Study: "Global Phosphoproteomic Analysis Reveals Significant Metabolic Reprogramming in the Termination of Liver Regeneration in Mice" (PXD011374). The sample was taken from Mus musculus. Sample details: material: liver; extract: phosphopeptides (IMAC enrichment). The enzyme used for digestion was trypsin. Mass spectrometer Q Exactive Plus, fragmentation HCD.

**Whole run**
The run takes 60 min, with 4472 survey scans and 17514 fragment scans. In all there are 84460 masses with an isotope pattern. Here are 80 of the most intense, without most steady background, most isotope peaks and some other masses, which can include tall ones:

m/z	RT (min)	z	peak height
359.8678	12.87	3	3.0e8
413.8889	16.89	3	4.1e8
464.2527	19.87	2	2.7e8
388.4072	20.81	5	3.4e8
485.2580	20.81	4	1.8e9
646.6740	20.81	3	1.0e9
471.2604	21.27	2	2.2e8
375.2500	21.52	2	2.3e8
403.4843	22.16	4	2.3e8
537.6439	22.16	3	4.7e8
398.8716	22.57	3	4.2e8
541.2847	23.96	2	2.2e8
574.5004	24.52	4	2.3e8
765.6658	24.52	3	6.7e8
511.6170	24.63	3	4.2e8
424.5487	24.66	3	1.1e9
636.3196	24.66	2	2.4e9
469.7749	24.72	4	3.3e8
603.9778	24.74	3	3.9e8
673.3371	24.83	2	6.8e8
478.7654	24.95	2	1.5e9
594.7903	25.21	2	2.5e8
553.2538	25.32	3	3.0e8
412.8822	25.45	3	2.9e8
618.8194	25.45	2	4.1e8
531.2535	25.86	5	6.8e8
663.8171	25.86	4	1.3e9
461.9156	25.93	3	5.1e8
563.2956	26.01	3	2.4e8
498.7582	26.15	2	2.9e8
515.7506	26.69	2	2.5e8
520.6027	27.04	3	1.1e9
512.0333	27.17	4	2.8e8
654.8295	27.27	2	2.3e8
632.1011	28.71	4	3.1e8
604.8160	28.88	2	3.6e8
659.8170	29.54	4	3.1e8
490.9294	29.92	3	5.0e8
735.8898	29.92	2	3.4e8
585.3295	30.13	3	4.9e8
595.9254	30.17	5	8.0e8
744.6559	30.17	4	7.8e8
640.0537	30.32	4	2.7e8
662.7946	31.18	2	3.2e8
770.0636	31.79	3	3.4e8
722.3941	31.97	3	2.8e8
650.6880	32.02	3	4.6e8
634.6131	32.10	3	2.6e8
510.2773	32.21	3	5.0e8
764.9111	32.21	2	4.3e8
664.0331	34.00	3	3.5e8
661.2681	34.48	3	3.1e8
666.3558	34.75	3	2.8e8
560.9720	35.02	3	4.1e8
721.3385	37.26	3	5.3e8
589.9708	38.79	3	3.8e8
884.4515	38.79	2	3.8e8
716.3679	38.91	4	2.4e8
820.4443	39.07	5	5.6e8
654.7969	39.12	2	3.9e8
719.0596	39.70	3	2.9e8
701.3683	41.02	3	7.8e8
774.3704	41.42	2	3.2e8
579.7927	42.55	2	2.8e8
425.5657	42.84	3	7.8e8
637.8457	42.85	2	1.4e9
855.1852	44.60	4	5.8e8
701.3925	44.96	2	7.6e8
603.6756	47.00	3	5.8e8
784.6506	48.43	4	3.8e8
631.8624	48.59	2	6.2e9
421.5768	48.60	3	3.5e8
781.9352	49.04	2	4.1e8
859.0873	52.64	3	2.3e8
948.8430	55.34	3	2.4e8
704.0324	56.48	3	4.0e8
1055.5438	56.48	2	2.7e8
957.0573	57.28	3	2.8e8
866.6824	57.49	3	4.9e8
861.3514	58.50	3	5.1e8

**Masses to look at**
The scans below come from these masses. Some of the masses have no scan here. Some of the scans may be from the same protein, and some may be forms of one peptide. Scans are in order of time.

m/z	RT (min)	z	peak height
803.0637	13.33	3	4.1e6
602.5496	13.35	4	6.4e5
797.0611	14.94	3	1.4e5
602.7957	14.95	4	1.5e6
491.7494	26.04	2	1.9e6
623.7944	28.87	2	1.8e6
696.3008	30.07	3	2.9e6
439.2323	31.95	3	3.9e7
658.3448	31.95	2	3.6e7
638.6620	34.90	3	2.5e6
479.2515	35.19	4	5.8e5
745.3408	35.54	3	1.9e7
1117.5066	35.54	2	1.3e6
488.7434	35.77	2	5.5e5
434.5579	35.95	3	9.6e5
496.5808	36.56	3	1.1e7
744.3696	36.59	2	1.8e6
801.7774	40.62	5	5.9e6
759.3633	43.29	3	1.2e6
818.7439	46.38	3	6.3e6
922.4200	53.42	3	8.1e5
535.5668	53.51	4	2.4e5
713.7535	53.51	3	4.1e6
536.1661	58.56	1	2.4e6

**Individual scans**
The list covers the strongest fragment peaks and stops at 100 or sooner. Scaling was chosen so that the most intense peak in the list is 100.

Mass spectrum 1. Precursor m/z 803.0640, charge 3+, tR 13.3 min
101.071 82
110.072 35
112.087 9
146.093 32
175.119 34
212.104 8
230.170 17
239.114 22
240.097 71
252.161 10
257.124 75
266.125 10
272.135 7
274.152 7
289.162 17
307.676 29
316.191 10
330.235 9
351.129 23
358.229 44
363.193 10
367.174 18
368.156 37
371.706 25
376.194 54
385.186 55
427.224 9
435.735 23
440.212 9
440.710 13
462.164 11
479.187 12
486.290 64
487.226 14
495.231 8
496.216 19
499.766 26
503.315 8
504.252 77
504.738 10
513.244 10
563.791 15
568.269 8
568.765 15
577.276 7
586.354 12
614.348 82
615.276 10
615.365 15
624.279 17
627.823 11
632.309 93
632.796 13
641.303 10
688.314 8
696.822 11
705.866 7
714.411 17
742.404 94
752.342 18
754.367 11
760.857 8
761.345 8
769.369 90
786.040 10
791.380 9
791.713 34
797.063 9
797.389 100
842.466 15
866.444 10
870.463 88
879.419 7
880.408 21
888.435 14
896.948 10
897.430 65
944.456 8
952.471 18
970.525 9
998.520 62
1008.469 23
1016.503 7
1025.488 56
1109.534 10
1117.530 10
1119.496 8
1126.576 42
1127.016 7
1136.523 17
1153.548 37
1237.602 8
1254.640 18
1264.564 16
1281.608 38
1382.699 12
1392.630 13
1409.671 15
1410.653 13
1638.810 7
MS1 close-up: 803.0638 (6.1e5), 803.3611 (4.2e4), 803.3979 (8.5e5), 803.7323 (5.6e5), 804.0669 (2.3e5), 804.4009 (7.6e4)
Possible identities: {"[+229.1629]-QQQQQQQQQQQHQQSNR": 0.99}
Protein: GRB10-interacting GYF protein 2 (Gigyf2, Q6Y7W8)
Peak annotations: 101.07 -> imm Q; 110.07 -> imm H; 112.09 -> imm R-NH3; 175.12 -> y1; 230.17 -> tag ion; 257.12 -> internal QQ; 266.13 -> internal QH; 272.14 -> y2-NH3; 289.16 -> y2; 330.24 -> a1; 358.23 -> b1; 376.19 -> y3; 385.19 -> y6^2; 440.21 -> y7-H2O^2; 440.71 -> y7-NH3^2; 486.29 -> b2; 487.23 -> y4-NH3; 504.25 -> y4; 504.74 -> y8-NH3^2; 513.24 -> y8^2; 568.27 -> y9-H2O^2; 568.77 -> y9-NH3^2; 577.28 -> y9^2; 586.35 -> a3; 614.35 -> b3; 632.31 -> y5; 632.80 -> y10-NH3^2; 641.30 -> y10^2; 696.82 -> y11-NH3^2; 714.41 -> a4; 742.40 -> b4; 752.34 -> y6-NH3; 760.86 -> y12-NH3^2; 769.37 -> y6; 797.06 -> prec-H2O^3; 797.39 -> prec-NH3^3; 842.47 -> a5; 870.46 -> b5; 879.42 -> y7-H2O; 880.41 -> y7-NH3; 888.44 -> b12^2; 897.43 -> y7; 952.47 -> b13^2; 970.53 -> a6; 998.52 -> b6; 1008.47 -> y8-NH3; 1016.50 -> b14^2; 1025.49 -> y8; 1126.58 -> b7; 1136.52 -> y9-NH3; 1153.55 -> y9; 1237.60 -> b8-NH3; 1254.64 -> b8; 1264.56 -> y10-NH3; 1281.61 -> y10; 1382.70 -> b9; 1392.63 -> y11-NH3; 1409.67 -> y11; 1638.81 -> b11

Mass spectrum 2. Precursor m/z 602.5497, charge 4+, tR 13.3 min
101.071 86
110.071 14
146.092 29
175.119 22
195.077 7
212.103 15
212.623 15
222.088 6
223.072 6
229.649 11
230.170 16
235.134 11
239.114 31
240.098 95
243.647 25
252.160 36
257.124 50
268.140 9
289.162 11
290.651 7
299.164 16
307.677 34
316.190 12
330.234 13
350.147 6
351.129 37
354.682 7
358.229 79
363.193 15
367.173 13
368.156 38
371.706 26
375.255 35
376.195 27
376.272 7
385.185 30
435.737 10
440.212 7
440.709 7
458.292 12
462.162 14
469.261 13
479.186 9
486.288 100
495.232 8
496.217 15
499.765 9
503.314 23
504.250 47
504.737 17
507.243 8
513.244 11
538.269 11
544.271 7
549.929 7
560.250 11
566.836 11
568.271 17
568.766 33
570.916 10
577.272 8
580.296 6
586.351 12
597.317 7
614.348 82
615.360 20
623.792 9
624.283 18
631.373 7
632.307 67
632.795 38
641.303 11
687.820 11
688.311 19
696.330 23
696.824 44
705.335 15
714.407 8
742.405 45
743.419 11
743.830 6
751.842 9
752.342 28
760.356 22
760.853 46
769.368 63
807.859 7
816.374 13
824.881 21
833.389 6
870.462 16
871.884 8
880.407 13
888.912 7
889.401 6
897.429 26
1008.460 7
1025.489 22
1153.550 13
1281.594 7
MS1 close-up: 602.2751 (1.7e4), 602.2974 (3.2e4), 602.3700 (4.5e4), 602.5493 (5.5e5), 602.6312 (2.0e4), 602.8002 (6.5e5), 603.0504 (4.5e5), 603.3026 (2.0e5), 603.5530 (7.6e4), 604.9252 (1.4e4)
The same neutral mass as scan 1, in a different charge state and at about the same time. Shared peaks include that scan's y6^2, y7, y8, y8^2, y9, y9^2, y10 and y10^2.
Possible identities: {"[+229.1629]-QQQQQQQQQQQHQQSNR": 0.99}
Protein: GRB10-interacting GYF protein 2 (Gigyf2, Q6Y7W8)
Peak annotations: 101.07 -> imm Q; 110.07 -> imm H; 175.12 -> y1; 230.17 -> tag ion; 257.12 -> y6^3; 289.16 -> y2; 330.23 -> a1; 358.23 -> b1; 376.20 -> y3; 385.19 -> y6^2; 440.21 -> y7-H2O^2; 440.71 -> y7-NH3^2; 458.29 -> a2; 469.26 -> b2-NH3; 486.29 -> b2; 504.25 -> y4; 504.74 -> y8-NH3^2; 513.24 -> y8^2; 568.27 -> y9-H2O^2; 568.77 -> y9-NH3^2; 577.27 -> y9^2; 586.35 -> a3; 597.32 -> b3-NH3; 614.35 -> b3; 632.31 -> y5; 632.80 -> y10-NH3^2; 641.30 -> y10^2; 696.33 -> y11-H2O^2; 696.82 -> y11-NH3^2; 705.34 -> y11^2; 714.41 -> a4; 742.41 -> b4; 752.34 -> y6-NH3; 760.36 -> y12-H2O^2; 760.85 -> y12-NH3^2; 769.37 -> y6; 824.88 -> y13-NH3^2; 833.39 -> y13^2; 870.46 -> b5; 880.41 -> y7-NH3; 888.91 -> y14-NH3^2; 897.43 -> y7; 1008.46 -> y8-NH3; 1025.49 -> y8; 1153.55 -> y9; 1281.59 -> y10

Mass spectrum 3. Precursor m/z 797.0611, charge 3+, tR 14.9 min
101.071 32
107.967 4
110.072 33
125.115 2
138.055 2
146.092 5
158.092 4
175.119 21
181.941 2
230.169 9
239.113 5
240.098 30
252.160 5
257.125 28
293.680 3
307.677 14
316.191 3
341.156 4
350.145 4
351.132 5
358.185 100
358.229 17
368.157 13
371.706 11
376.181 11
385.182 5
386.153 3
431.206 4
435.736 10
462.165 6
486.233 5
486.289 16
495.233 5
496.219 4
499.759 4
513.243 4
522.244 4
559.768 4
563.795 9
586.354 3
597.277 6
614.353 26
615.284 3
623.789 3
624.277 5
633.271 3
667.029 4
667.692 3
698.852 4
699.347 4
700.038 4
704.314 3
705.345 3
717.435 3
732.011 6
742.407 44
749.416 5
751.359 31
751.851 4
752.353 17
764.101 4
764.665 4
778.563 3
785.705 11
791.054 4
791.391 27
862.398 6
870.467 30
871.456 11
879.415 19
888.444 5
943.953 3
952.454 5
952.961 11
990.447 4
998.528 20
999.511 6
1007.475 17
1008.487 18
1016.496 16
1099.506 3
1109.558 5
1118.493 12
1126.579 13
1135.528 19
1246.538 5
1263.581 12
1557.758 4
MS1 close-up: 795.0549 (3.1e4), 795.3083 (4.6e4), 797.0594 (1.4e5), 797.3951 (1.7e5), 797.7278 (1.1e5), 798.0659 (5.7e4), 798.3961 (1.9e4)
Against scan 2, the neutral mass is about 18.01 Da lighter. The peaks in common include scan 2's b1, b2, b3, b4, b5 and y1. Moved by the same mass, divided by the ion's charge: scan 2's y3 to 358.19, y4 to 486.23, y6 to 751.36, y6^2 to 376.18, y7 to 879.42.
Possible identities: {"[+229.1629]-QQQQQQQQQQQHQQS[-18.0106]NR": 0.90}
Protein: GRB10-interacting GYF protein 2 (Gigyf2, Q6Y7W8)
Peak annotations: 101.07 -> imm Q; 110.07 -> imm H; 158.09 -> y1-NH3; 175.12 -> y1; 230.17 -> tag ion; 257.13 -> internal QQ; 341.16 -> y3-NH3; 358.19 -> y3; 358.23 -> b1; 376.18 -> y6^2; 385.18 -> internal QQQ; 431.21 -> y7-H2O^2; 486.23 -> y4; 486.29 -> b2; 495.23 -> y8-H2O^2; 513.24 -> internal QQQQ; 522.24 -> internal QQQH; 559.77 -> y9-NH3^2; 586.35 -> a3; 597.28 -> y5-NH3; 614.35 -> b3; 623.79 -> y10-NH3^2; 742.41 -> b4; 751.36 -> y6; 751.85 -> y12-NH3^2; 791.05 -> prec-H2O^3; 791.39 -> prec-NH3^3; 862.40 -> y7-NH3; 870.47 -> b5; 879.42 -> y7; 888.44 -> b12^2; 943.95 -> b13-NH3^2; 952.45 -> b13^2; 990.45 -> y8-NH3; 998.53 -> b6; 1007.48 -> y8; 1008.49 -> y8 M+1; 1016.50 -> b14^2; 1099.51 -> b16-NH3^2; 1109.56 -> b7-NH3; 1118.49 -> y9-NH3; 1126.58 -> b7; 1135.53 -> y9; 1263.58 -> y10

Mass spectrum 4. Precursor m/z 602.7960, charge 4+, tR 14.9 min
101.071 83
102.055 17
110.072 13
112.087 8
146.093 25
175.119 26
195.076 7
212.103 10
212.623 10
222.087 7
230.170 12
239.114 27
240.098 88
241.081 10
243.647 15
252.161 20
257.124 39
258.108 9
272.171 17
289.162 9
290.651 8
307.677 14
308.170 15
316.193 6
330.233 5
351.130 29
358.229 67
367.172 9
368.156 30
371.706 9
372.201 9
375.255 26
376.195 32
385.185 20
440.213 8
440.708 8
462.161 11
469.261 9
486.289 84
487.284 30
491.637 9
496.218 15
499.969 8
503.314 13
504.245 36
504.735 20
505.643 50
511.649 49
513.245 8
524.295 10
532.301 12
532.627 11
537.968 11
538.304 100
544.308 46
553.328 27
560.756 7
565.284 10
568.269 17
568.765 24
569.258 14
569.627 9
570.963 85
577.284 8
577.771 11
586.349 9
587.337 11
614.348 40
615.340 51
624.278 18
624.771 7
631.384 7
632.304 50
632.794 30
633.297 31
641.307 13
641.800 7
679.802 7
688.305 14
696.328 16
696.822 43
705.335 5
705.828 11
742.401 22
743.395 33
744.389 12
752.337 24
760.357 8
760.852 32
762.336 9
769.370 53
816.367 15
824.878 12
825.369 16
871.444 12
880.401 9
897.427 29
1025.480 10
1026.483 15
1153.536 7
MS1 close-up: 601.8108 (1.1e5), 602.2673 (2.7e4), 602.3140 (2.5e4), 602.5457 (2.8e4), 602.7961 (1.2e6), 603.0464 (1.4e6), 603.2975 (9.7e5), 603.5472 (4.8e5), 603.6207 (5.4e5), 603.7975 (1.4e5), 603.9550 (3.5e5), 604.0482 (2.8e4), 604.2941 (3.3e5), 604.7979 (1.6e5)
Possible identities: {"[+229.1629]-QQQQQ[+0.9840]QQQQQQHQQSNR": 0.40, "[+229.1629]-QQQQQQQQQQQHQQSNR selected as M+1": 0.25, "[+229.1629]-QQQQQQQ[+0.9840]QQQQHQQSNR": 0.10, "[+229.1629]-QQQQ[+0.9840]QQQQQQQHQQSNR": 0.10}
Protein: GRB10-interacting GYF protein 2 (Gigyf2, Q6Y7W8), if the peptide is right
Peak annotations, assuming the first: 101.07 -> imm Q; 110.07 -> imm H; 112.09 -> imm R-NH3; 175.12 -> y1; 230.17 -> tag ion; 257.12 -> y6^3; 258.11 -> internal QQ[+0.9840]; 289.16 -> y2; 330.23 -> a1; 358.23 -> b1; 376.20 -> y3; 385.19 -> y6^2; 440.21 -> y7-H2O^2; 440.71 -> y7-NH3^2; 469.26 -> b2-NH3; 486.29 -> b2; 504.25 -> y4; 504.74 -> y8-NH3^2; 513.25 -> y8^2; 568.27 -> y9-H2O^2; 568.77 -> y9-NH3^2; 577.28 -> y9^2; 586.35 -> a3; 614.35 -> b3; 632.30 -> y5; 632.79 -> y10-NH3^2; 633.30 -> y10-NH3^2 M+1; 641.31 -> y10^2; 696.33 -> y11-H2O^2; 696.82 -> y11-NH3^2; 705.34 -> y11^2; 742.40 -> b4; 752.34 -> y6-NH3; 760.36 -> y12-H2O^2; 760.85 -> y12-NH3^2; 769.37 -> y6; 824.88 -> y13-H2O^2; 825.37 -> y13-NH3^2; 871.44 -> b5; 880.40 -> y7-NH3; 897.43 -> y7; 1025.48 -> y8; 1153.54 -> y9

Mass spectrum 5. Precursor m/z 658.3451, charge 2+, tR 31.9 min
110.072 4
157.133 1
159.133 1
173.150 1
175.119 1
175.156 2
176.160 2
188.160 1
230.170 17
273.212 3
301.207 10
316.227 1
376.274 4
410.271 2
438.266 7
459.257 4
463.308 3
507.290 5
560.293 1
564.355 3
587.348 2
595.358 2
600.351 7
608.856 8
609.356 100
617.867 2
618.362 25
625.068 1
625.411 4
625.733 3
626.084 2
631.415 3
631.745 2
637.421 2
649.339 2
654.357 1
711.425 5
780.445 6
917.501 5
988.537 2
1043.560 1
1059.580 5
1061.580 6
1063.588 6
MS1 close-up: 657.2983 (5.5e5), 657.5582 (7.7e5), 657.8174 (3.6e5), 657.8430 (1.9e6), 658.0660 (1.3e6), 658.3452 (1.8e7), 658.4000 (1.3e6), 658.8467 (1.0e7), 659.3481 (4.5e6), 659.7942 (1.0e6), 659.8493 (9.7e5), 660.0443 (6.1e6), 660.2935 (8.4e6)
Possible identities: {"[+229.1629]-AHS[+79.9663]FTSK[+229.1629]": 0.99}
Protein: SH3 domain-binding protein 2 (Sh3bp2, Q06649)
Peak annotations: 110.07 -> imm H; 230.17 -> tag ion; 273.21 -> a1; 301.21 -> b1; 376.27 -> y1; 410.27 -> a2; 438.27 -> b2; 459.26 -> y6-H3PO4^2; 463.31 -> y2; 507.29 -> b3-H3PO4; 564.36 -> y3; 609.36 -> prec-H3PO4^2; 649.34 -> prec-H2O^2; 654.36 -> b4-H3PO4; 711.43 -> y4; 780.45 -> y5-H3PO4; 917.50 -> y6-H3PO4

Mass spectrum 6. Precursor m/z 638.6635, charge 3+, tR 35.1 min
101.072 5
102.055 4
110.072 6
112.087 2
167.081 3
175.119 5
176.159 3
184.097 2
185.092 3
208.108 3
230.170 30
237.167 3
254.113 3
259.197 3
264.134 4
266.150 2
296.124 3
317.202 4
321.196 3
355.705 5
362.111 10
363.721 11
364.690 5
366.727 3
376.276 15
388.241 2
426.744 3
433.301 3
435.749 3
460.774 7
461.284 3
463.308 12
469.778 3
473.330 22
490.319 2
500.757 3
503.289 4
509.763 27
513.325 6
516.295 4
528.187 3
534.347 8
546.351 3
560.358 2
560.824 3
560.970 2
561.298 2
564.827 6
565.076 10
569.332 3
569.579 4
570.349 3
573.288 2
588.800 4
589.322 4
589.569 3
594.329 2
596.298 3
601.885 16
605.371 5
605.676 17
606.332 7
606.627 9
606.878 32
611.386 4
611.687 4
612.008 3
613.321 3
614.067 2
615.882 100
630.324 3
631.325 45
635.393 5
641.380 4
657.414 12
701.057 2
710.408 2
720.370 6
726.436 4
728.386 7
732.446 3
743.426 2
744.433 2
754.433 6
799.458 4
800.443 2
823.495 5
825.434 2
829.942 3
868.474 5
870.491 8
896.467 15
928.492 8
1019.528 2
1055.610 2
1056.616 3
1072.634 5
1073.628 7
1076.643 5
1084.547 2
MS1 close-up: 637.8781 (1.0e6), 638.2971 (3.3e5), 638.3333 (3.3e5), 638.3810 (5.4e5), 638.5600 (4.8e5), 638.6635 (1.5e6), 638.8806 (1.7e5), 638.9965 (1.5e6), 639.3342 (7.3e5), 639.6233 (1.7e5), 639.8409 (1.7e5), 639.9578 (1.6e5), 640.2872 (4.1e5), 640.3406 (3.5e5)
Possible identities: {"[+229.1629]-SAQDPPAPPS[+79.9663]PSPK[+229.1629]": 0.99}
Protein: RE1-silencing transcription factor (Rest, Q8VIG1)
Peak annotations: 101.07 -> imm Q; 230.17 -> tag ion; 237.17 -> y2^2; 266.15 -> internal PPA; 317.20 -> b1; 362.11 -> internal PPS[+79.9663]; 363.72 -> y5-H3PO4^2; 376.28 -> y1; 388.24 -> b2; 460.77 -> y7-H3PO4^2; 473.33 -> y2; 500.76 -> y7-H2O^2; 509.76 -> y7^2; 516.30 -> b3; 560.36 -> y3; 613.32 -> b4-H2O; 631.33 -> b4; 657.41 -> y4; 726.44 -> y5-H3PO4; 728.39 -> b5; 823.50 -> y6-H3PO4; 825.43 -> b6; 868.47 -> a7; 896.47 -> b7

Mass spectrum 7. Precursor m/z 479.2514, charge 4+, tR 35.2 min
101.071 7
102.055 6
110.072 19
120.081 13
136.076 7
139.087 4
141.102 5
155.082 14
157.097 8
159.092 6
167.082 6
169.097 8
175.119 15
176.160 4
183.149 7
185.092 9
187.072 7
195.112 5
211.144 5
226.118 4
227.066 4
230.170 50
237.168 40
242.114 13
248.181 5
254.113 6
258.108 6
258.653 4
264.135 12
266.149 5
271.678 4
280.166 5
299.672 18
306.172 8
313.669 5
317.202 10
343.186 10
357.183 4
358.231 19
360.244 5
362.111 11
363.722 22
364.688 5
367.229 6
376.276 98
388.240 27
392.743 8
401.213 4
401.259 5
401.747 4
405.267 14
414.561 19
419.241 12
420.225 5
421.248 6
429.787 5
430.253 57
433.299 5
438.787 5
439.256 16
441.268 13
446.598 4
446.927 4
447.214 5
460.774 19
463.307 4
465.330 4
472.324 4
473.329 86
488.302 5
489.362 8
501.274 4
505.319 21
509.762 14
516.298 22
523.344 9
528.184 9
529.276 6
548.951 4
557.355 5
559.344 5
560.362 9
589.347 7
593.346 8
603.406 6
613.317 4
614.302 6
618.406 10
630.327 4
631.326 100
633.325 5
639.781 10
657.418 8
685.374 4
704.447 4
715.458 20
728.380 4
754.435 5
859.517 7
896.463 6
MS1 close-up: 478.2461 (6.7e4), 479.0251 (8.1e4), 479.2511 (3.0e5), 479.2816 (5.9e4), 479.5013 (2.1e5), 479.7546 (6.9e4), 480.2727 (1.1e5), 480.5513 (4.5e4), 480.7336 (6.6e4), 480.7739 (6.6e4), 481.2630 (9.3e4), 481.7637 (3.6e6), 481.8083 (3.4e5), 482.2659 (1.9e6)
The same neutral mass as scan 6, at another charge and at about the same time. Recurring here: scan 6's b5, b7, y1, y2, y2^2, y3, y4 and y7^2.
Possible identities: {"[+229.1629]-SAQDPPAPPS[+79.9663]PSPK[+229.1629]": 0.95}
Protein: RE1-silencing transcription factor (Rest, Q8VIG1)
Peak annotations: 101.07 -> imm Q; 141.10 -> internal PA-CO; 157.10 -> internal PS-CO; 167.08 -> internal PS-H2O; 169.10 -> internal PA; 185.09 -> internal PS; 195.11 -> internal PP; 230.17 -> tag ion; 237.17 -> y2^2; 266.15 -> internal PPA; 271.68 -> y3-H2O^2; 317.20 -> b1; 360.24 -> a2; 362.11 -> internal PPS[+79.9663]; 363.72 -> y5-H3PO4^2; 376.28 -> y1; 388.24 -> b2; 460.77 -> y7-H3PO4^2; 473.33 -> y2; 488.30 -> a3; 509.76 -> y7^2; 516.30 -> b3; 560.36 -> y3; 593.35 -> y10-H3PO4^2; 613.32 -> b4-H2O; 614.30 -> b4-NH3; 631.33 -> b4; 633.33 -> y10-H2O^2; 657.42 -> y4; 728.38 -> b5; 896.46 -> b7

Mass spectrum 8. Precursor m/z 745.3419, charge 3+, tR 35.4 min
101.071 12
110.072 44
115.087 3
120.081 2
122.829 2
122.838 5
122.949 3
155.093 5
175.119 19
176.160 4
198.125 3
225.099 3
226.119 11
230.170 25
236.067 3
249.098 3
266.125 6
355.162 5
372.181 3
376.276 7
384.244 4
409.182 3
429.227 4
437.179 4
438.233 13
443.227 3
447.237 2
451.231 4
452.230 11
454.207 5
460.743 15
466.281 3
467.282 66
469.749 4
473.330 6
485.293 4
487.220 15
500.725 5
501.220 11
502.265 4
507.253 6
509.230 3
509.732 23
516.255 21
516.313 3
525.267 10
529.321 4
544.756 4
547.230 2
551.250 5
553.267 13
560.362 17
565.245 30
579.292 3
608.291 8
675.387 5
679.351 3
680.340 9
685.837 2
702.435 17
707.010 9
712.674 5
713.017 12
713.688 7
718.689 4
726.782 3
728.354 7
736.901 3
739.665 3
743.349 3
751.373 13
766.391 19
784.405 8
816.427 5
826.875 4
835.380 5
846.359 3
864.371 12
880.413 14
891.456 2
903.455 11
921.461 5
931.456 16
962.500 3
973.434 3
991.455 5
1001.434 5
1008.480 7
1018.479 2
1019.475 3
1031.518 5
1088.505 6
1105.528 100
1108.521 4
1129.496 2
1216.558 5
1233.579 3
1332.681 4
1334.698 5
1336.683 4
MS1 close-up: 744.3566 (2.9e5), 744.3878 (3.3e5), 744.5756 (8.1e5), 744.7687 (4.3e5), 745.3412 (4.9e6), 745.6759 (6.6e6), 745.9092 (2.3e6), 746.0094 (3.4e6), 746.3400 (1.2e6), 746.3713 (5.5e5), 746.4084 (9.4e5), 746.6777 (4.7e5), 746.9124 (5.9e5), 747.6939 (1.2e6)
Possible identities: {"[+229.1629]-PGT[+79.9663]PSDHQPQEATQFER": 0.98}
Protein: GRB10-interacting GYF protein 2 (Gigyf2, Q6Y7W8)
Peak annotations: 101.07 -> imm Q; 110.07 -> imm H; 120.08 -> imm F; 175.12 -> y1; 226.12 -> y3^2; 230.17 -> tag ion; 266.13 -> internal HQ; 355.16 -> internal PQE; 384.24 -> b2; 437.18 -> internal PSDH; 451.23 -> y3; 452.23 -> b7-H3PO4^2; 467.28 -> b3-H3PO4; 501.22 -> b7^2; 516.26 -> b8-H3PO4^2; 544.76 -> y9-NH3^2; 553.27 -> y9^2; 565.25 -> b8^2; 579.29 -> y4; 608.29 -> y10-H2O^2; 680.34 -> y5; 685.84 -> y11^2; 712.67 -> prec-H3PO4^3; 739.67 -> prec-NH3^3; 743.35 -> y12^2; 751.37 -> y6; 766.39 -> b6-H3PO4; 826.88 -> y14-NH3^2; 835.38 -> y14^2; 846.36 -> b6-H2O; 864.37 -> b6; 880.41 -> y7; 903.46 -> b7-H3PO4; 973.43 -> a7; 991.46 -> y8-NH3; 1001.43 -> b7; 1008.48 -> y8; 1031.52 -> b8-H3PO4; 1088.51 -> y9-NH3; 1105.53 -> y9; 1129.50 -> b8; 1216.56 -> y10-NH3; 1233.58 -> y10

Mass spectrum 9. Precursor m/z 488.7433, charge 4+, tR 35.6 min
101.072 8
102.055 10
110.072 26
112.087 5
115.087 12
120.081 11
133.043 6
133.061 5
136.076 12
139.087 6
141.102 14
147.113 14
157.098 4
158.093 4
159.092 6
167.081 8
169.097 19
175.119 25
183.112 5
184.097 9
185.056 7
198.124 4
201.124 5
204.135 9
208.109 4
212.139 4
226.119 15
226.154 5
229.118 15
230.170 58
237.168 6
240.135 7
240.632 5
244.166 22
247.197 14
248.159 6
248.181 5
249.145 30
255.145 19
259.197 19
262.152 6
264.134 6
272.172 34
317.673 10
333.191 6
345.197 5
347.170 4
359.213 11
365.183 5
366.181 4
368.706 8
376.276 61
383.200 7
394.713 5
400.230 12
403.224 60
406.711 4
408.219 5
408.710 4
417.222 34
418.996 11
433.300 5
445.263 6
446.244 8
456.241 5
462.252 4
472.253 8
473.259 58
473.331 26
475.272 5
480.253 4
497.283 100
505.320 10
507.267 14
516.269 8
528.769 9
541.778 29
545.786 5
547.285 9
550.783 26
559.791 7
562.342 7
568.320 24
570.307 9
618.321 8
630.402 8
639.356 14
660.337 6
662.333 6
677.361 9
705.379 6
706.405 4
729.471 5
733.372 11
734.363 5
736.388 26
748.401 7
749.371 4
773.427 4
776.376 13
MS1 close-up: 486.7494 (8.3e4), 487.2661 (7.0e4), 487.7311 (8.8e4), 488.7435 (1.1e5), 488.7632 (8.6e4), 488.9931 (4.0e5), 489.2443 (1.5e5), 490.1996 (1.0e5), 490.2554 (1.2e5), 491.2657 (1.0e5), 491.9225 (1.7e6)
Possible identities: {"[+229.1629]-ENPPS[+79.9663]PPTSPAAPQPR": 0.85, "[+229.1629]-ENPPSPPTS[+79.9663]PAAPQPR": 0.10}
The peaks do not settle the modification site.
Protein: Swi5-dependent recombination DNA repair protein 1 homolog (Sfr1, Q8BP27)
Peak annotations, assuming the first: 101.07 -> imm Q; 102.06 -> imm E; 112.09 -> imm R-NH3; 158.09 -> y1-NH3; 175.12 -> y1; 230.17 -> tag ion; 240.14 -> internal PAA; 240.63 -> y4-NH3^2; 249.15 -> y4^2; 255.15 -> y2-NH3; 272.17 -> y2; 359.21 -> b1; 368.71 -> y7^2; 383.20 -> y3-NH3; 400.23 -> y3; 403.22 -> y8-H2O^2; 445.26 -> a2; 473.26 -> b2; 480.25 -> y4-NH3; 497.28 -> y4; 568.32 -> y5; 570.31 -> b3; 639.36 -> y6; 736.39 -> b5-H3PO4

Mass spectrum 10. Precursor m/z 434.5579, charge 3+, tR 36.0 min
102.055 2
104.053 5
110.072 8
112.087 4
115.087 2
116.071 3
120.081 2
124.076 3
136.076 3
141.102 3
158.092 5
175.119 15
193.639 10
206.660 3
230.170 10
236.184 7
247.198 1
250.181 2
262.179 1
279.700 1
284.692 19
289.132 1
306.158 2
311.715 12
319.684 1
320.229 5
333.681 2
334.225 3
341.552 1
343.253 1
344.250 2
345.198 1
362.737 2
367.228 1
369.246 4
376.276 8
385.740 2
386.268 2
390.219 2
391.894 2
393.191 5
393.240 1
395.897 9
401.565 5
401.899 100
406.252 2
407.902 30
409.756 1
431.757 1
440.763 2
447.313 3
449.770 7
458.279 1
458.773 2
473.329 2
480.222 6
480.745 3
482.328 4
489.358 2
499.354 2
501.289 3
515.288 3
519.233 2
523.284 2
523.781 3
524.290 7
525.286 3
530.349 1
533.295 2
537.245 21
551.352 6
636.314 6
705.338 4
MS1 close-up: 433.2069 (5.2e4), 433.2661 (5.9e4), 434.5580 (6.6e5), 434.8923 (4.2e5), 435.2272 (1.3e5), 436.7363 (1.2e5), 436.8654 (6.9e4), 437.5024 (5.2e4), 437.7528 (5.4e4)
Possible identities: {"[+229.1629]-RLS[+79.9663]VGSSMR": 0.99}
Protein: Large neutral amino acids transporter small subunit 4 (Slc43a2, Q8CGA3)
Peak annotations: 104.05 -> imm M; 112.09 -> imm R-NH3; 158.09 -> y1-NH3; 175.12 -> y1; 193.64 -> b1^2; 230.17 -> tag ion; 250.18 -> b2^2; 284.69 -> b3-H3PO4^2; 289.13 -> y2-NH3; 306.16 -> y2; 333.68 -> b3^2; 334.23 -> b4-H3PO4^2; 362.74 -> b5-H3PO4^2; 386.27 -> b1; 393.19 -> y3; 401.90 -> prec-H3PO4^3; 406.25 -> b6-H3PO4^2; 449.77 -> b7-H3PO4^2; 480.22 -> y4; 482.33 -> b2-NH3; 499.35 -> b2; 515.29 -> b8-H3PO4^2; 519.23 -> y5-H2O; 537.25 -> y5; 636.31 -> y6; 705.34 -> y7-H3PO4

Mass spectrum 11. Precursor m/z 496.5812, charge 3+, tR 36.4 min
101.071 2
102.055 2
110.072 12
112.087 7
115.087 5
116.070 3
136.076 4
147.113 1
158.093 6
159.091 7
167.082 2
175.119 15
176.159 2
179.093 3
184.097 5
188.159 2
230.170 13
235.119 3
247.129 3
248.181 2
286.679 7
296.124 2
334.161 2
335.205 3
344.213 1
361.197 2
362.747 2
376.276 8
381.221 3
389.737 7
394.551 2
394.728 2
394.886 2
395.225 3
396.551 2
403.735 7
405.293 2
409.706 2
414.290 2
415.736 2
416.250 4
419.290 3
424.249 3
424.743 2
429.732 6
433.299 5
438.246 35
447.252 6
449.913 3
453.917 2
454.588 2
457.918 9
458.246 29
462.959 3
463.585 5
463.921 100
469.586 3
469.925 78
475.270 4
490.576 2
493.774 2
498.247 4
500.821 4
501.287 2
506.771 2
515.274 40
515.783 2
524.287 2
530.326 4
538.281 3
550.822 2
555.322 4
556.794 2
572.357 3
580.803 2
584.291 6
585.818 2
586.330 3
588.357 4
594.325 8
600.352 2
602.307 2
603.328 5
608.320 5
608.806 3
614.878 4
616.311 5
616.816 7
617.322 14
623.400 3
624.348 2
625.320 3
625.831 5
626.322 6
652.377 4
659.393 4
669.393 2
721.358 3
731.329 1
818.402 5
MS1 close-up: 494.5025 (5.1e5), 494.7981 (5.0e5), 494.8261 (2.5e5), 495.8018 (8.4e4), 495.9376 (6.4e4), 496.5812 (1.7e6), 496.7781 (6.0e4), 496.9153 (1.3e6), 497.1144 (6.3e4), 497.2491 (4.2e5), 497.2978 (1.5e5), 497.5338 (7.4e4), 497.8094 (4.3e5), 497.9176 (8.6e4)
Possible identities: {"[+229.1629]-WRPHS[+79.9663]PGWR": 0.99}
Protein: a variant or close relative of GRB10-interacting GYF protein 2 (Gigyf2, Q6Y7W8)
Peak annotations: 110.07 -> imm H; 112.09 -> imm R-NH3; 158.09 -> y1-NH3; 159.09 -> imm W; 175.12 -> y1; 230.17 -> tag ion; 235.12 -> internal PH; 286.68 -> b2^2; 335.21 -> b3^2; 361.20 -> y2; 394.73 -> b4-H2O^2; 395.23 -> b4-NH3^2; 403.74 -> b4^2; 409.71 -> y7-H3PO4^2; 416.25 -> b1; 438.25 -> b5-H3PO4^2; 463.92 -> prec-H3PO4^3; 490.58 -> prec-H2O^3; 498.25 -> y4-NH3; 515.27 -> y4; 555.32 -> b2-NH3; 572.36 -> b2; 584.29 -> y5-H3PO4; 608.32 -> b8-H3PO4^2; 652.38 -> b3-NH3; 669.39 -> b3; 721.36 -> y6-H3PO4; 818.40 -> y7-H3PO4

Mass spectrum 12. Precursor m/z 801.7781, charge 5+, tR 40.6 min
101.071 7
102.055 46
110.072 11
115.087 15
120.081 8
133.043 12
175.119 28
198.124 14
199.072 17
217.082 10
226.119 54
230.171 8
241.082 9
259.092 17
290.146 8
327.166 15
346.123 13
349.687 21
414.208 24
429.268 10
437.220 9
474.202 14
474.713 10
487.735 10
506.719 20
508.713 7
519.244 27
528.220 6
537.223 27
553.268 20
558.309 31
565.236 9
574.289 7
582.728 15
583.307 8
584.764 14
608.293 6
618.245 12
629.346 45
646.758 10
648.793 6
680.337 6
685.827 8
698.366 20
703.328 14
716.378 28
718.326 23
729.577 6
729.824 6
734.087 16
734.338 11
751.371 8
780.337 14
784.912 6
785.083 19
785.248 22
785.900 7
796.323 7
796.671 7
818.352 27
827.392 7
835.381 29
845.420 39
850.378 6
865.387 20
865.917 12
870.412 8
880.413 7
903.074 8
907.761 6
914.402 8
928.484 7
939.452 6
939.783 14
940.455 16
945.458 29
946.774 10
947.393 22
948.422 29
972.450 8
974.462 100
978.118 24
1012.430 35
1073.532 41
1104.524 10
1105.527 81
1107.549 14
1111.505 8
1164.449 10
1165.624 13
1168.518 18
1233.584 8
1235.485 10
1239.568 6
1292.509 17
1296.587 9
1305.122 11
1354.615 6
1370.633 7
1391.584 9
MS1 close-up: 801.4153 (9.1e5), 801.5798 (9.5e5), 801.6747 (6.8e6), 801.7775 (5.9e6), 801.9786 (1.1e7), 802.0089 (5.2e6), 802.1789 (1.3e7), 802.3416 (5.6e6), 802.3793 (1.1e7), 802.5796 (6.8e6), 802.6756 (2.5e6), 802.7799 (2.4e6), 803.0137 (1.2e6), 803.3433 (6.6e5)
Possible identities: {"[+229.1629]-AGAEASEEVPQTSLSSARPGT[+79.9663]PSDHQPQEATQFER": 0.25, "[+229.1629]-AGAEASEEVPQTS[+79.9663]LSSARPGTPSDHQPQEATQFER": 0.25, "[+229.1629]-AGAEASEEVPQTSLS[+79.9663]SARPGTPSDHQPQEATQFER": 0.20, "[+229.1629]-AGAEASEEVPQTSLSS[+79.9663]ARPGTPSDHQPQEATQFER": 0.15}
The peaks do not settle the modification site.
Protein: GRB10-interacting GYF protein 2 (Gigyf2, Q6Y7W8)
Peak annotations, assuming the first: 101.07 -> imm Q; 102.06 -> imm E; 110.07 -> imm H; 120.08 -> imm F; 175.12 -> y1; 226.12 -> y3^2; 230.17 -> tag ion; 290.15 -> y4^2; 327.17 -> internal PQT; 346.12 -> internal SEE; 429.27 -> b3; 553.27 -> y9^2; 558.31 -> b4; 565.24 -> internal PSDHQ; 608.29 -> y10-H2O^2; 629.35 -> b5; 680.34 -> y5; 685.83 -> y11^2; 698.37 -> b6-H2O; 716.38 -> b6; 751.37 -> y6; 835.38 -> y14^2; 845.42 -> b7; 880.41 -> y7; 903.07 -> y24^3; 974.46 -> b8; 978.12 -> y26^3; 1073.53 -> b9; 1105.53 -> y9; 1233.58 -> y10; 1305.12 -> y24-H3PO4^2; 1370.63 -> y11
Likely co-fragmented peptide: [+229.1629]-EC[+57.0215]PSDEC[+57.0215]GAGVFM[+15.9949]GSHFDR/3 at m/z 801.67, with 519.24 -> b2; 703.33 -> b4; 718.33 -> y6; 818.35 -> b5; 947.39 -> b6; 1012.43 -> y8; 1111.51 -> y9; 1164.45 -> b8; 1168.52 -> y10; 1235.49 -> b9; 1292.51 -> b10; 1296.59 -> y12; 1391.58 -> b11

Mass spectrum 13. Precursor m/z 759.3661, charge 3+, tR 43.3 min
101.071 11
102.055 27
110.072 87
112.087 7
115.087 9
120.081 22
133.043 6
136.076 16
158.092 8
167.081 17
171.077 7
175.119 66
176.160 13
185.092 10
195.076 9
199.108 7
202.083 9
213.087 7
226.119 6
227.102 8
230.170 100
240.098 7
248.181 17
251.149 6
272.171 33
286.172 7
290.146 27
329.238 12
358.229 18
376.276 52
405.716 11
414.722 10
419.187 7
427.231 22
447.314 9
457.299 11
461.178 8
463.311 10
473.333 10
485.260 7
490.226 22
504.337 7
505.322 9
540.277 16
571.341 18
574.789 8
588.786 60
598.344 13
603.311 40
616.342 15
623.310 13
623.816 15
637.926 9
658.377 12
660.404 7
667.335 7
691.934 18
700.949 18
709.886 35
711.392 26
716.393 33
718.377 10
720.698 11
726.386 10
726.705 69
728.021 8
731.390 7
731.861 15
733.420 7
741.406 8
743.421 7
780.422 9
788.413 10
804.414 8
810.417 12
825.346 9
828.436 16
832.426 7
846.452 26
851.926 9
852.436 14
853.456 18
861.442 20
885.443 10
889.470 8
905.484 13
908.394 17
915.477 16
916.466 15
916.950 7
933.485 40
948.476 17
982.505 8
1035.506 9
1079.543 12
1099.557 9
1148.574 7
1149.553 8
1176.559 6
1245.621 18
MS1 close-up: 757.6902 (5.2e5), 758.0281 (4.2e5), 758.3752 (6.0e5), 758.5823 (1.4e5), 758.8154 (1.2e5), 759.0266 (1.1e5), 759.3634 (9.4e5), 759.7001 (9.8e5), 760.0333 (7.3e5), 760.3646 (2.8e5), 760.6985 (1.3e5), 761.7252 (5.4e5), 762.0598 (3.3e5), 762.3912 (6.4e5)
Possible identities: {"[+229.1629]-QVNSTSSPS[+79.9663]PEHLLAEDR": 0.99}
Protein: Uracil phosphoribosyltransferase homolog (Uprt, B1AVZ0)
Peak annotations: 101.07 -> imm Q; 102.06 -> imm E; 110.07 -> imm H; 112.09 -> imm R-NH3; 158.09 -> y1-NH3; 167.08 -> internal SP-H2O; 175.12 -> y1; 185.09 -> internal SP; 199.11 -> internal PE-CO; 202.08 -> internal NS; 227.10 -> internal PE; 230.17 -> tag ion; 251.15 -> internal HL; 290.15 -> y2; 358.23 -> b1; 419.19 -> y3; 427.23 -> y7^2; 457.30 -> b2; 490.23 -> y4; 540.28 -> y9^2; 571.34 -> b3; 574.79 -> y10-H3PO4^2; 603.31 -> y5; 623.31 -> y11-H3PO4^2; 623.82 -> y11-H3PO4^2 M+1; 658.38 -> b4; 716.39 -> y6; 726.71 -> prec-H3PO4^3; 731.86 -> b12-H3PO4^2; 741.41 -> b5-H2O; 828.44 -> b6-H2O; 846.45 -> b6; 853.46 -> y7; 905.48 -> a7; 915.48 -> b7-H2O; 916.47 -> b7-NH3; 933.49 -> b7; 982.51 -> y8; 1079.54 -> y9; 1099.56 -> b9-H3PO4; 1148.57 -> y10-H3PO4; 1245.62 -> y11-H3PO4

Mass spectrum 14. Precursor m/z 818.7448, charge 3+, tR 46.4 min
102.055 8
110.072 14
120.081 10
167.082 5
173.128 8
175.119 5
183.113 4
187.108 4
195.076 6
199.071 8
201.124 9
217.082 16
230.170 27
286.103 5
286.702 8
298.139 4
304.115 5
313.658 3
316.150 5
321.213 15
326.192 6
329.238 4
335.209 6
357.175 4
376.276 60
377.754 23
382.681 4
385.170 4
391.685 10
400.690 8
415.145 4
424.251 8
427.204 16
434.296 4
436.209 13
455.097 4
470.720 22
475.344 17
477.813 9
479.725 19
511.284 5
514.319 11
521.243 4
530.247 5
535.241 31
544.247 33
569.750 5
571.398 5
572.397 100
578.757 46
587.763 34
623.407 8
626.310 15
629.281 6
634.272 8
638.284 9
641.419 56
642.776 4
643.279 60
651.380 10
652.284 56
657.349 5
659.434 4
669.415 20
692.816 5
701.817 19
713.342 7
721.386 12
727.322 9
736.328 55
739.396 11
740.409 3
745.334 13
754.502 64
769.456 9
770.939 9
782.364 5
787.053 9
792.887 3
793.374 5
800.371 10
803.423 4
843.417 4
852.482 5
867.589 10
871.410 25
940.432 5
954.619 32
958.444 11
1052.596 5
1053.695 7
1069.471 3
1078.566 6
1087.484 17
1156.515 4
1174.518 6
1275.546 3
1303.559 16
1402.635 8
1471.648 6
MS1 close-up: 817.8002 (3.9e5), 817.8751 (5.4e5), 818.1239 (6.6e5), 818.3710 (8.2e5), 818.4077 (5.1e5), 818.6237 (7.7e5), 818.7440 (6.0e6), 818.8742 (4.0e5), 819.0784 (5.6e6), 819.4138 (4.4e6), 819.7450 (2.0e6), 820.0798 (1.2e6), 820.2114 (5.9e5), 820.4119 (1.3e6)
Possible identities: {"[+229.1629]-GHSDSSASESEVSLLS[+79.9663]PVK[+229.1629]": 0.99}
Protein: Serine/threonine-protein phosphatase 4 regulatory subunit 2 (Ppp4r2, Q0VGB7)
Peak annotations: 102.06 -> imm E; 110.07 -> imm H; 173.13 -> internal SL-CO; 183.11 -> internal SL-H2O; 187.11 -> internal VS; 199.07 -> internal SE-H2O; 201.12 -> internal SL; 217.08 -> internal SE; 230.17 -> tag ion; 286.10 -> internal SES-H2O; 286.70 -> y3^2; 298.14 -> internal SEV-H2O; 304.12 -> internal SES; 313.66 -> b4^2; 316.15 -> internal SEV; 321.21 -> y4-H3PO4^2; 357.18 -> b5^2; 376.28 -> y1; 377.75 -> y5-H3PO4^2; 391.69 -> b6-H2O^2; 400.69 -> b6^2; 424.25 -> b2; 427.20 -> b7-H2O^2; 434.30 -> y6-H3PO4^2; 436.21 -> b7^2; 470.72 -> b8-H2O^2; 475.34 -> y2; 477.81 -> y7-H3PO4^2; 479.73 -> b8^2; 511.28 -> b3; 535.24 -> b9-H2O^2; 544.25 -> b9^2; 572.40 -> y3; 578.76 -> b10-H2O^2; 587.76 -> b10^2; 626.31 -> b4; 641.42 -> y4-H3PO4; 643.28 -> b11-H2O^2; 652.28 -> b11^2; 692.82 -> b12-H2O^2; 701.82 -> b12^2; 713.34 -> b5; 721.39 -> y4-H2O; 736.33 -> b13-H2O^2; 739.40 -> y4; 745.33 -> b13^2; 754.50 -> y5-H3PO4; 782.36 -> b6-H2O; 800.37 -> b6; 843.42 -> a7; 852.48 -> y5; 867.59 -> y6-H3PO4; 871.41 -> b7; 940.43 -> b8-H2O; 954.62 -> y7-H3PO4; 958.44 -> b8; 1052.60 -> y7; 1053.70 -> y8-H3PO4; 1069.47 -> b9-H2O; 1087.48 -> b9; 1156.52 -> b10-H2O; 1174.52 -> b10; 1303.56 -> b11; 1402.64 -> b12; 1471.65 -> b13-H2O

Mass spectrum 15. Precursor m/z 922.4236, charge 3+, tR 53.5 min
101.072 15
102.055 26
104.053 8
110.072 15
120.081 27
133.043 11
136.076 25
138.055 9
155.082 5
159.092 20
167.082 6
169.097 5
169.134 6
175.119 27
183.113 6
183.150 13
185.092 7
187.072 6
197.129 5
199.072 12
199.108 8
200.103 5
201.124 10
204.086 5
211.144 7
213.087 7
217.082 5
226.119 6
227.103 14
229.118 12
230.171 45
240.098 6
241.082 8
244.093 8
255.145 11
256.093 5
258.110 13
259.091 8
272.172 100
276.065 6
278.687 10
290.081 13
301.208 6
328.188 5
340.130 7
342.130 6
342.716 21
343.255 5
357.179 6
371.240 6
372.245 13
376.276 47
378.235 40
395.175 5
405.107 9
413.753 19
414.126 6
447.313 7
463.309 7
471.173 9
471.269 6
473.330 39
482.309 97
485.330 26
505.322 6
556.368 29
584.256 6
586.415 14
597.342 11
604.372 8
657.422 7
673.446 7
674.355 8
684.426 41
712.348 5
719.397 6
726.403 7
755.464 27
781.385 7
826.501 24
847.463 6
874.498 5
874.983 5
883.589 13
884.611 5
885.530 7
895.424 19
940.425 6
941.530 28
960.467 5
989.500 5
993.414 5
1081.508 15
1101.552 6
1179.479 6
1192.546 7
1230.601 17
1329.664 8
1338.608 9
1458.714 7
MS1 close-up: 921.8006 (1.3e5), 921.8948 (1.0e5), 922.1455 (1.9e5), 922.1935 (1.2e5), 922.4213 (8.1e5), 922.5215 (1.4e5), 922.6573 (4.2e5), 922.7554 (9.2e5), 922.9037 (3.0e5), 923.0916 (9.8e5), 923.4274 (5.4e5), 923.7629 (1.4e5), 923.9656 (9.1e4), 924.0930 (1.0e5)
Possible identities: {"[+229.1629]-AALAQAADC[+57.0215]EVEQWNS[+79.9663]DDPIPR": 0.99}
Protein: Glyoxylate reductase/hydroxypyruvate reductase (Grhpr, Q91Z53)
Peak annotations: 101.07 -> imm Q; 102.06 -> imm E; 133.04 -> imm C(cam); 159.09 -> imm W; 175.12 -> y1; 183.15 -> internal PI-CO; 185.09 -> internal DP-CO; 187.07 -> internal AD; 200.10 -> internal AQ; 201.12 -> internal EV-CO; 211.14 -> internal PI; 213.09 -> internal DP; 229.12 -> internal EV; 230.17 -> tag ion; 240.10 -> internal EQ-H2O; 255.15 -> y2-NH3; 258.11 -> internal EQ; 272.17 -> y2; 276.07 -> internal DC[+57.0215]; 290.08 -> internal C[+57.0215]E; 301.21 -> b1; 357.18 -> internal VEQ; 372.25 -> b2; 405.11 -> internal DC[+57.0215]E; 482.31 -> y4; 485.33 -> b3; 556.37 -> b4; 597.34 -> y5; 684.43 -> b5; 755.46 -> b6; 781.39 -> y7-H3PO4; 826.50 -> b7; 895.42 -> y8-H3PO4; 941.53 -> b8; 993.41 -> y8; 1081.51 -> y9-H3PO4; 1101.55 -> b9; 1179.48 -> y9; 1230.60 -> b10; 1329.66 -> b11; 1338.61 -> y11-H3PO4; 1458.71 -> b12

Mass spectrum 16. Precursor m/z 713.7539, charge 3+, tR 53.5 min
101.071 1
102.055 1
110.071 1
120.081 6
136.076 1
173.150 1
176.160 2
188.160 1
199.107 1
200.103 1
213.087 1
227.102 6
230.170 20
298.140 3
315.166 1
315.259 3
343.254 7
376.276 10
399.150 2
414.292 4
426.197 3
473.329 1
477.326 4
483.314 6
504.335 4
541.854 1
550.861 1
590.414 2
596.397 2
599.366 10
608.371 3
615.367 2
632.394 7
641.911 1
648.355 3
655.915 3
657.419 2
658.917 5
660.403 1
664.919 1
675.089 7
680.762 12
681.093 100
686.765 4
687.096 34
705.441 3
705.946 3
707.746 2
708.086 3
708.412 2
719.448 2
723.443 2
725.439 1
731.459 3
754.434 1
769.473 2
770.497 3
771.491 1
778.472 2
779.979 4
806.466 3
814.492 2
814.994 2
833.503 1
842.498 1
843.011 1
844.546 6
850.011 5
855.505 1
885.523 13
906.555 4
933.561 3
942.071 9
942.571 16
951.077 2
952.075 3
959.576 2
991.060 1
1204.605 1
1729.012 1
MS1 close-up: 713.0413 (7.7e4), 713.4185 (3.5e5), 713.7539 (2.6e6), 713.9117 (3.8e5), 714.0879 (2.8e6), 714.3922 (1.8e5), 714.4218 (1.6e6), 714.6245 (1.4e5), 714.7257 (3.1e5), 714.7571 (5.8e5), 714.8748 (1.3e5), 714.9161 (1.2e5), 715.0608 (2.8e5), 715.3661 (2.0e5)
Possible identities: {"[+229.1629]-LAS[+79.9663]LEK[+229.1629]DLVQQK[+229.1629]": 0.99}
Protein: Kinesin-like protein KIF16B (Kif16b, B1AVY7)
Peak annotations: 101.07 -> imm Q; 102.06 -> imm E; 230.17 -> tag ion; 315.26 -> a1; 343.25 -> b1; 376.28 -> y1; 414.29 -> b2; 483.31 -> b3-H3PO4; 504.34 -> y2; 541.85 -> b6-H3PO4^2; 596.40 -> b4-H3PO4; 599.37 -> b7-H3PO4^2; 615.37 -> y3-NH3; 632.39 -> y3; 648.36 -> b7^2; 655.92 -> b8-H3PO4^2; 658.92 -> y7^2; 681.09 -> prec-H3PO4^3; 705.44 -> b9-H3PO4^2; 705.95 -> b9-H3PO4^2 M+1; 707.75 -> prec-H2O^3; 708.09 -> prec-NH3^3; 723.44 -> y8^2; 725.44 -> b5-H3PO4; 731.46 -> y4; 754.43 -> b9^2; 769.47 -> b10-H3PO4^2; 779.98 -> y9^2; 814.49 -> y10-H3PO4^2; 814.99 -> y10-H3PO4^2 M+1; 833.50 -> b11-H3PO4^2; 844.55 -> y5; 850.01 -> y11-H3PO4^2; 959.58 -> y6

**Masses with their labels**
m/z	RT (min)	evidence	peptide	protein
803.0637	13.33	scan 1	[+229.1629]-QQQQQQQQQQQHQQSNR	Gigyf2
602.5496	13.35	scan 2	[+229.1629]-QQQQQQQQQQQHQQSNR	Gigyf2
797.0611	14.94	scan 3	[+229.1629]-QQQQQQQQQQQHQQS[-18.0106]NR	Gigyf2
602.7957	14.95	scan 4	[+229.1629]-QQQQQ[+0.9840]QQQQQQHQQSNR (only a guess)	Gigyf2, if the peptide is right
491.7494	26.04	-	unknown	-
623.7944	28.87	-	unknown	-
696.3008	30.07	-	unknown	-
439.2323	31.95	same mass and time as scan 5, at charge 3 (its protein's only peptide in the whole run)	[+229.1629]-AHS[+79.9663]FTSK[+229.1629]	Sh3bp2 (rests on one peptide)
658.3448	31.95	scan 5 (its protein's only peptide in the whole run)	[+229.1629]-AHS[+79.9663]FTSK[+229.1629]	Sh3bp2 (rests on one peptide)
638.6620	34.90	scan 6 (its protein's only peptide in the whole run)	[+229.1629]-SAQDPPAPPS[+79.9663]PSPK[+229.1629]	Rest (rests on one peptide)
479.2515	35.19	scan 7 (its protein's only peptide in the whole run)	[+229.1629]-SAQDPPAPPS[+79.9663]PSPK[+229.1629]	Rest (rests on one peptide)
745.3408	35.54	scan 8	[+229.1629]-PGT[+79.9663]PSDHQPQEATQFER	Gigyf2
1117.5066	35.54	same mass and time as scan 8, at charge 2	[+229.1629]-PGT[+79.9663]PSDHQPQEATQFER	Gigyf2
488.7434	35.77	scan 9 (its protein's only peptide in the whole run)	[+229.1629]-ENPPS[+79.9663]PPTSPAAPQPR (site uncertain)	Sfr1 (rests on one peptide)
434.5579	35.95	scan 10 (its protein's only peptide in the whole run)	[+229.1629]-RLS[+79.9663]VGSSMR	Slc43a2 (rests on one peptide)
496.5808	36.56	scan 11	[+229.1629]-WRPHS[+79.9663]PGWR	a variant or close relative of Gigyf2
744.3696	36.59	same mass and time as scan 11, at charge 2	[+229.1629]-WRPHS[+79.9663]PGWR	a variant or close relative of Gigyf2
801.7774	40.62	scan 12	[+229.1629]-AGAEASEEVPQTSLSSARPGT[+79.9663]PSDHQPQEATQFER (site uncertain)	Gigyf2
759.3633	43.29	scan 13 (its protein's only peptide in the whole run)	[+229.1629]-QVNSTSSPS[+79.9663]PEHLLAEDR	Uprt (rests on one peptide)
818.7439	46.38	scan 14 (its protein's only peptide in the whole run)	[+229.1629]-GHSDSSASESEVSLLS[+79.9663]PVK[+229.1629]	Ppp4r2 (rests on one peptide)
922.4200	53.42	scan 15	[+229.1629]-AALAQAADC[+57.0215]EVEQWNS[+79.9663]DDPIPR	Grhpr
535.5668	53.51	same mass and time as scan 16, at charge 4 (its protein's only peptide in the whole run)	[+229.1629]-LAS[+79.9663]LEK[+229.1629]DLVQQK[+229.1629]	Kif16b (rests on one peptide)
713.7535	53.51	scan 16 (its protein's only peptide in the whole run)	[+229.1629]-LAS[+79.9663]LEK[+229.1629]DLVQQK[+229.1629]	Kif16b (rests on one peptide)
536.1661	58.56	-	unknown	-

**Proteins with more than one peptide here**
- Scans 1, 2, 3, 8, 11 and 12: 4 peptides of GRB10-interacting GYF protein 2 (Gigyf2, Q6Y7W8) or of its close relatives. Scan 4 may belong here too.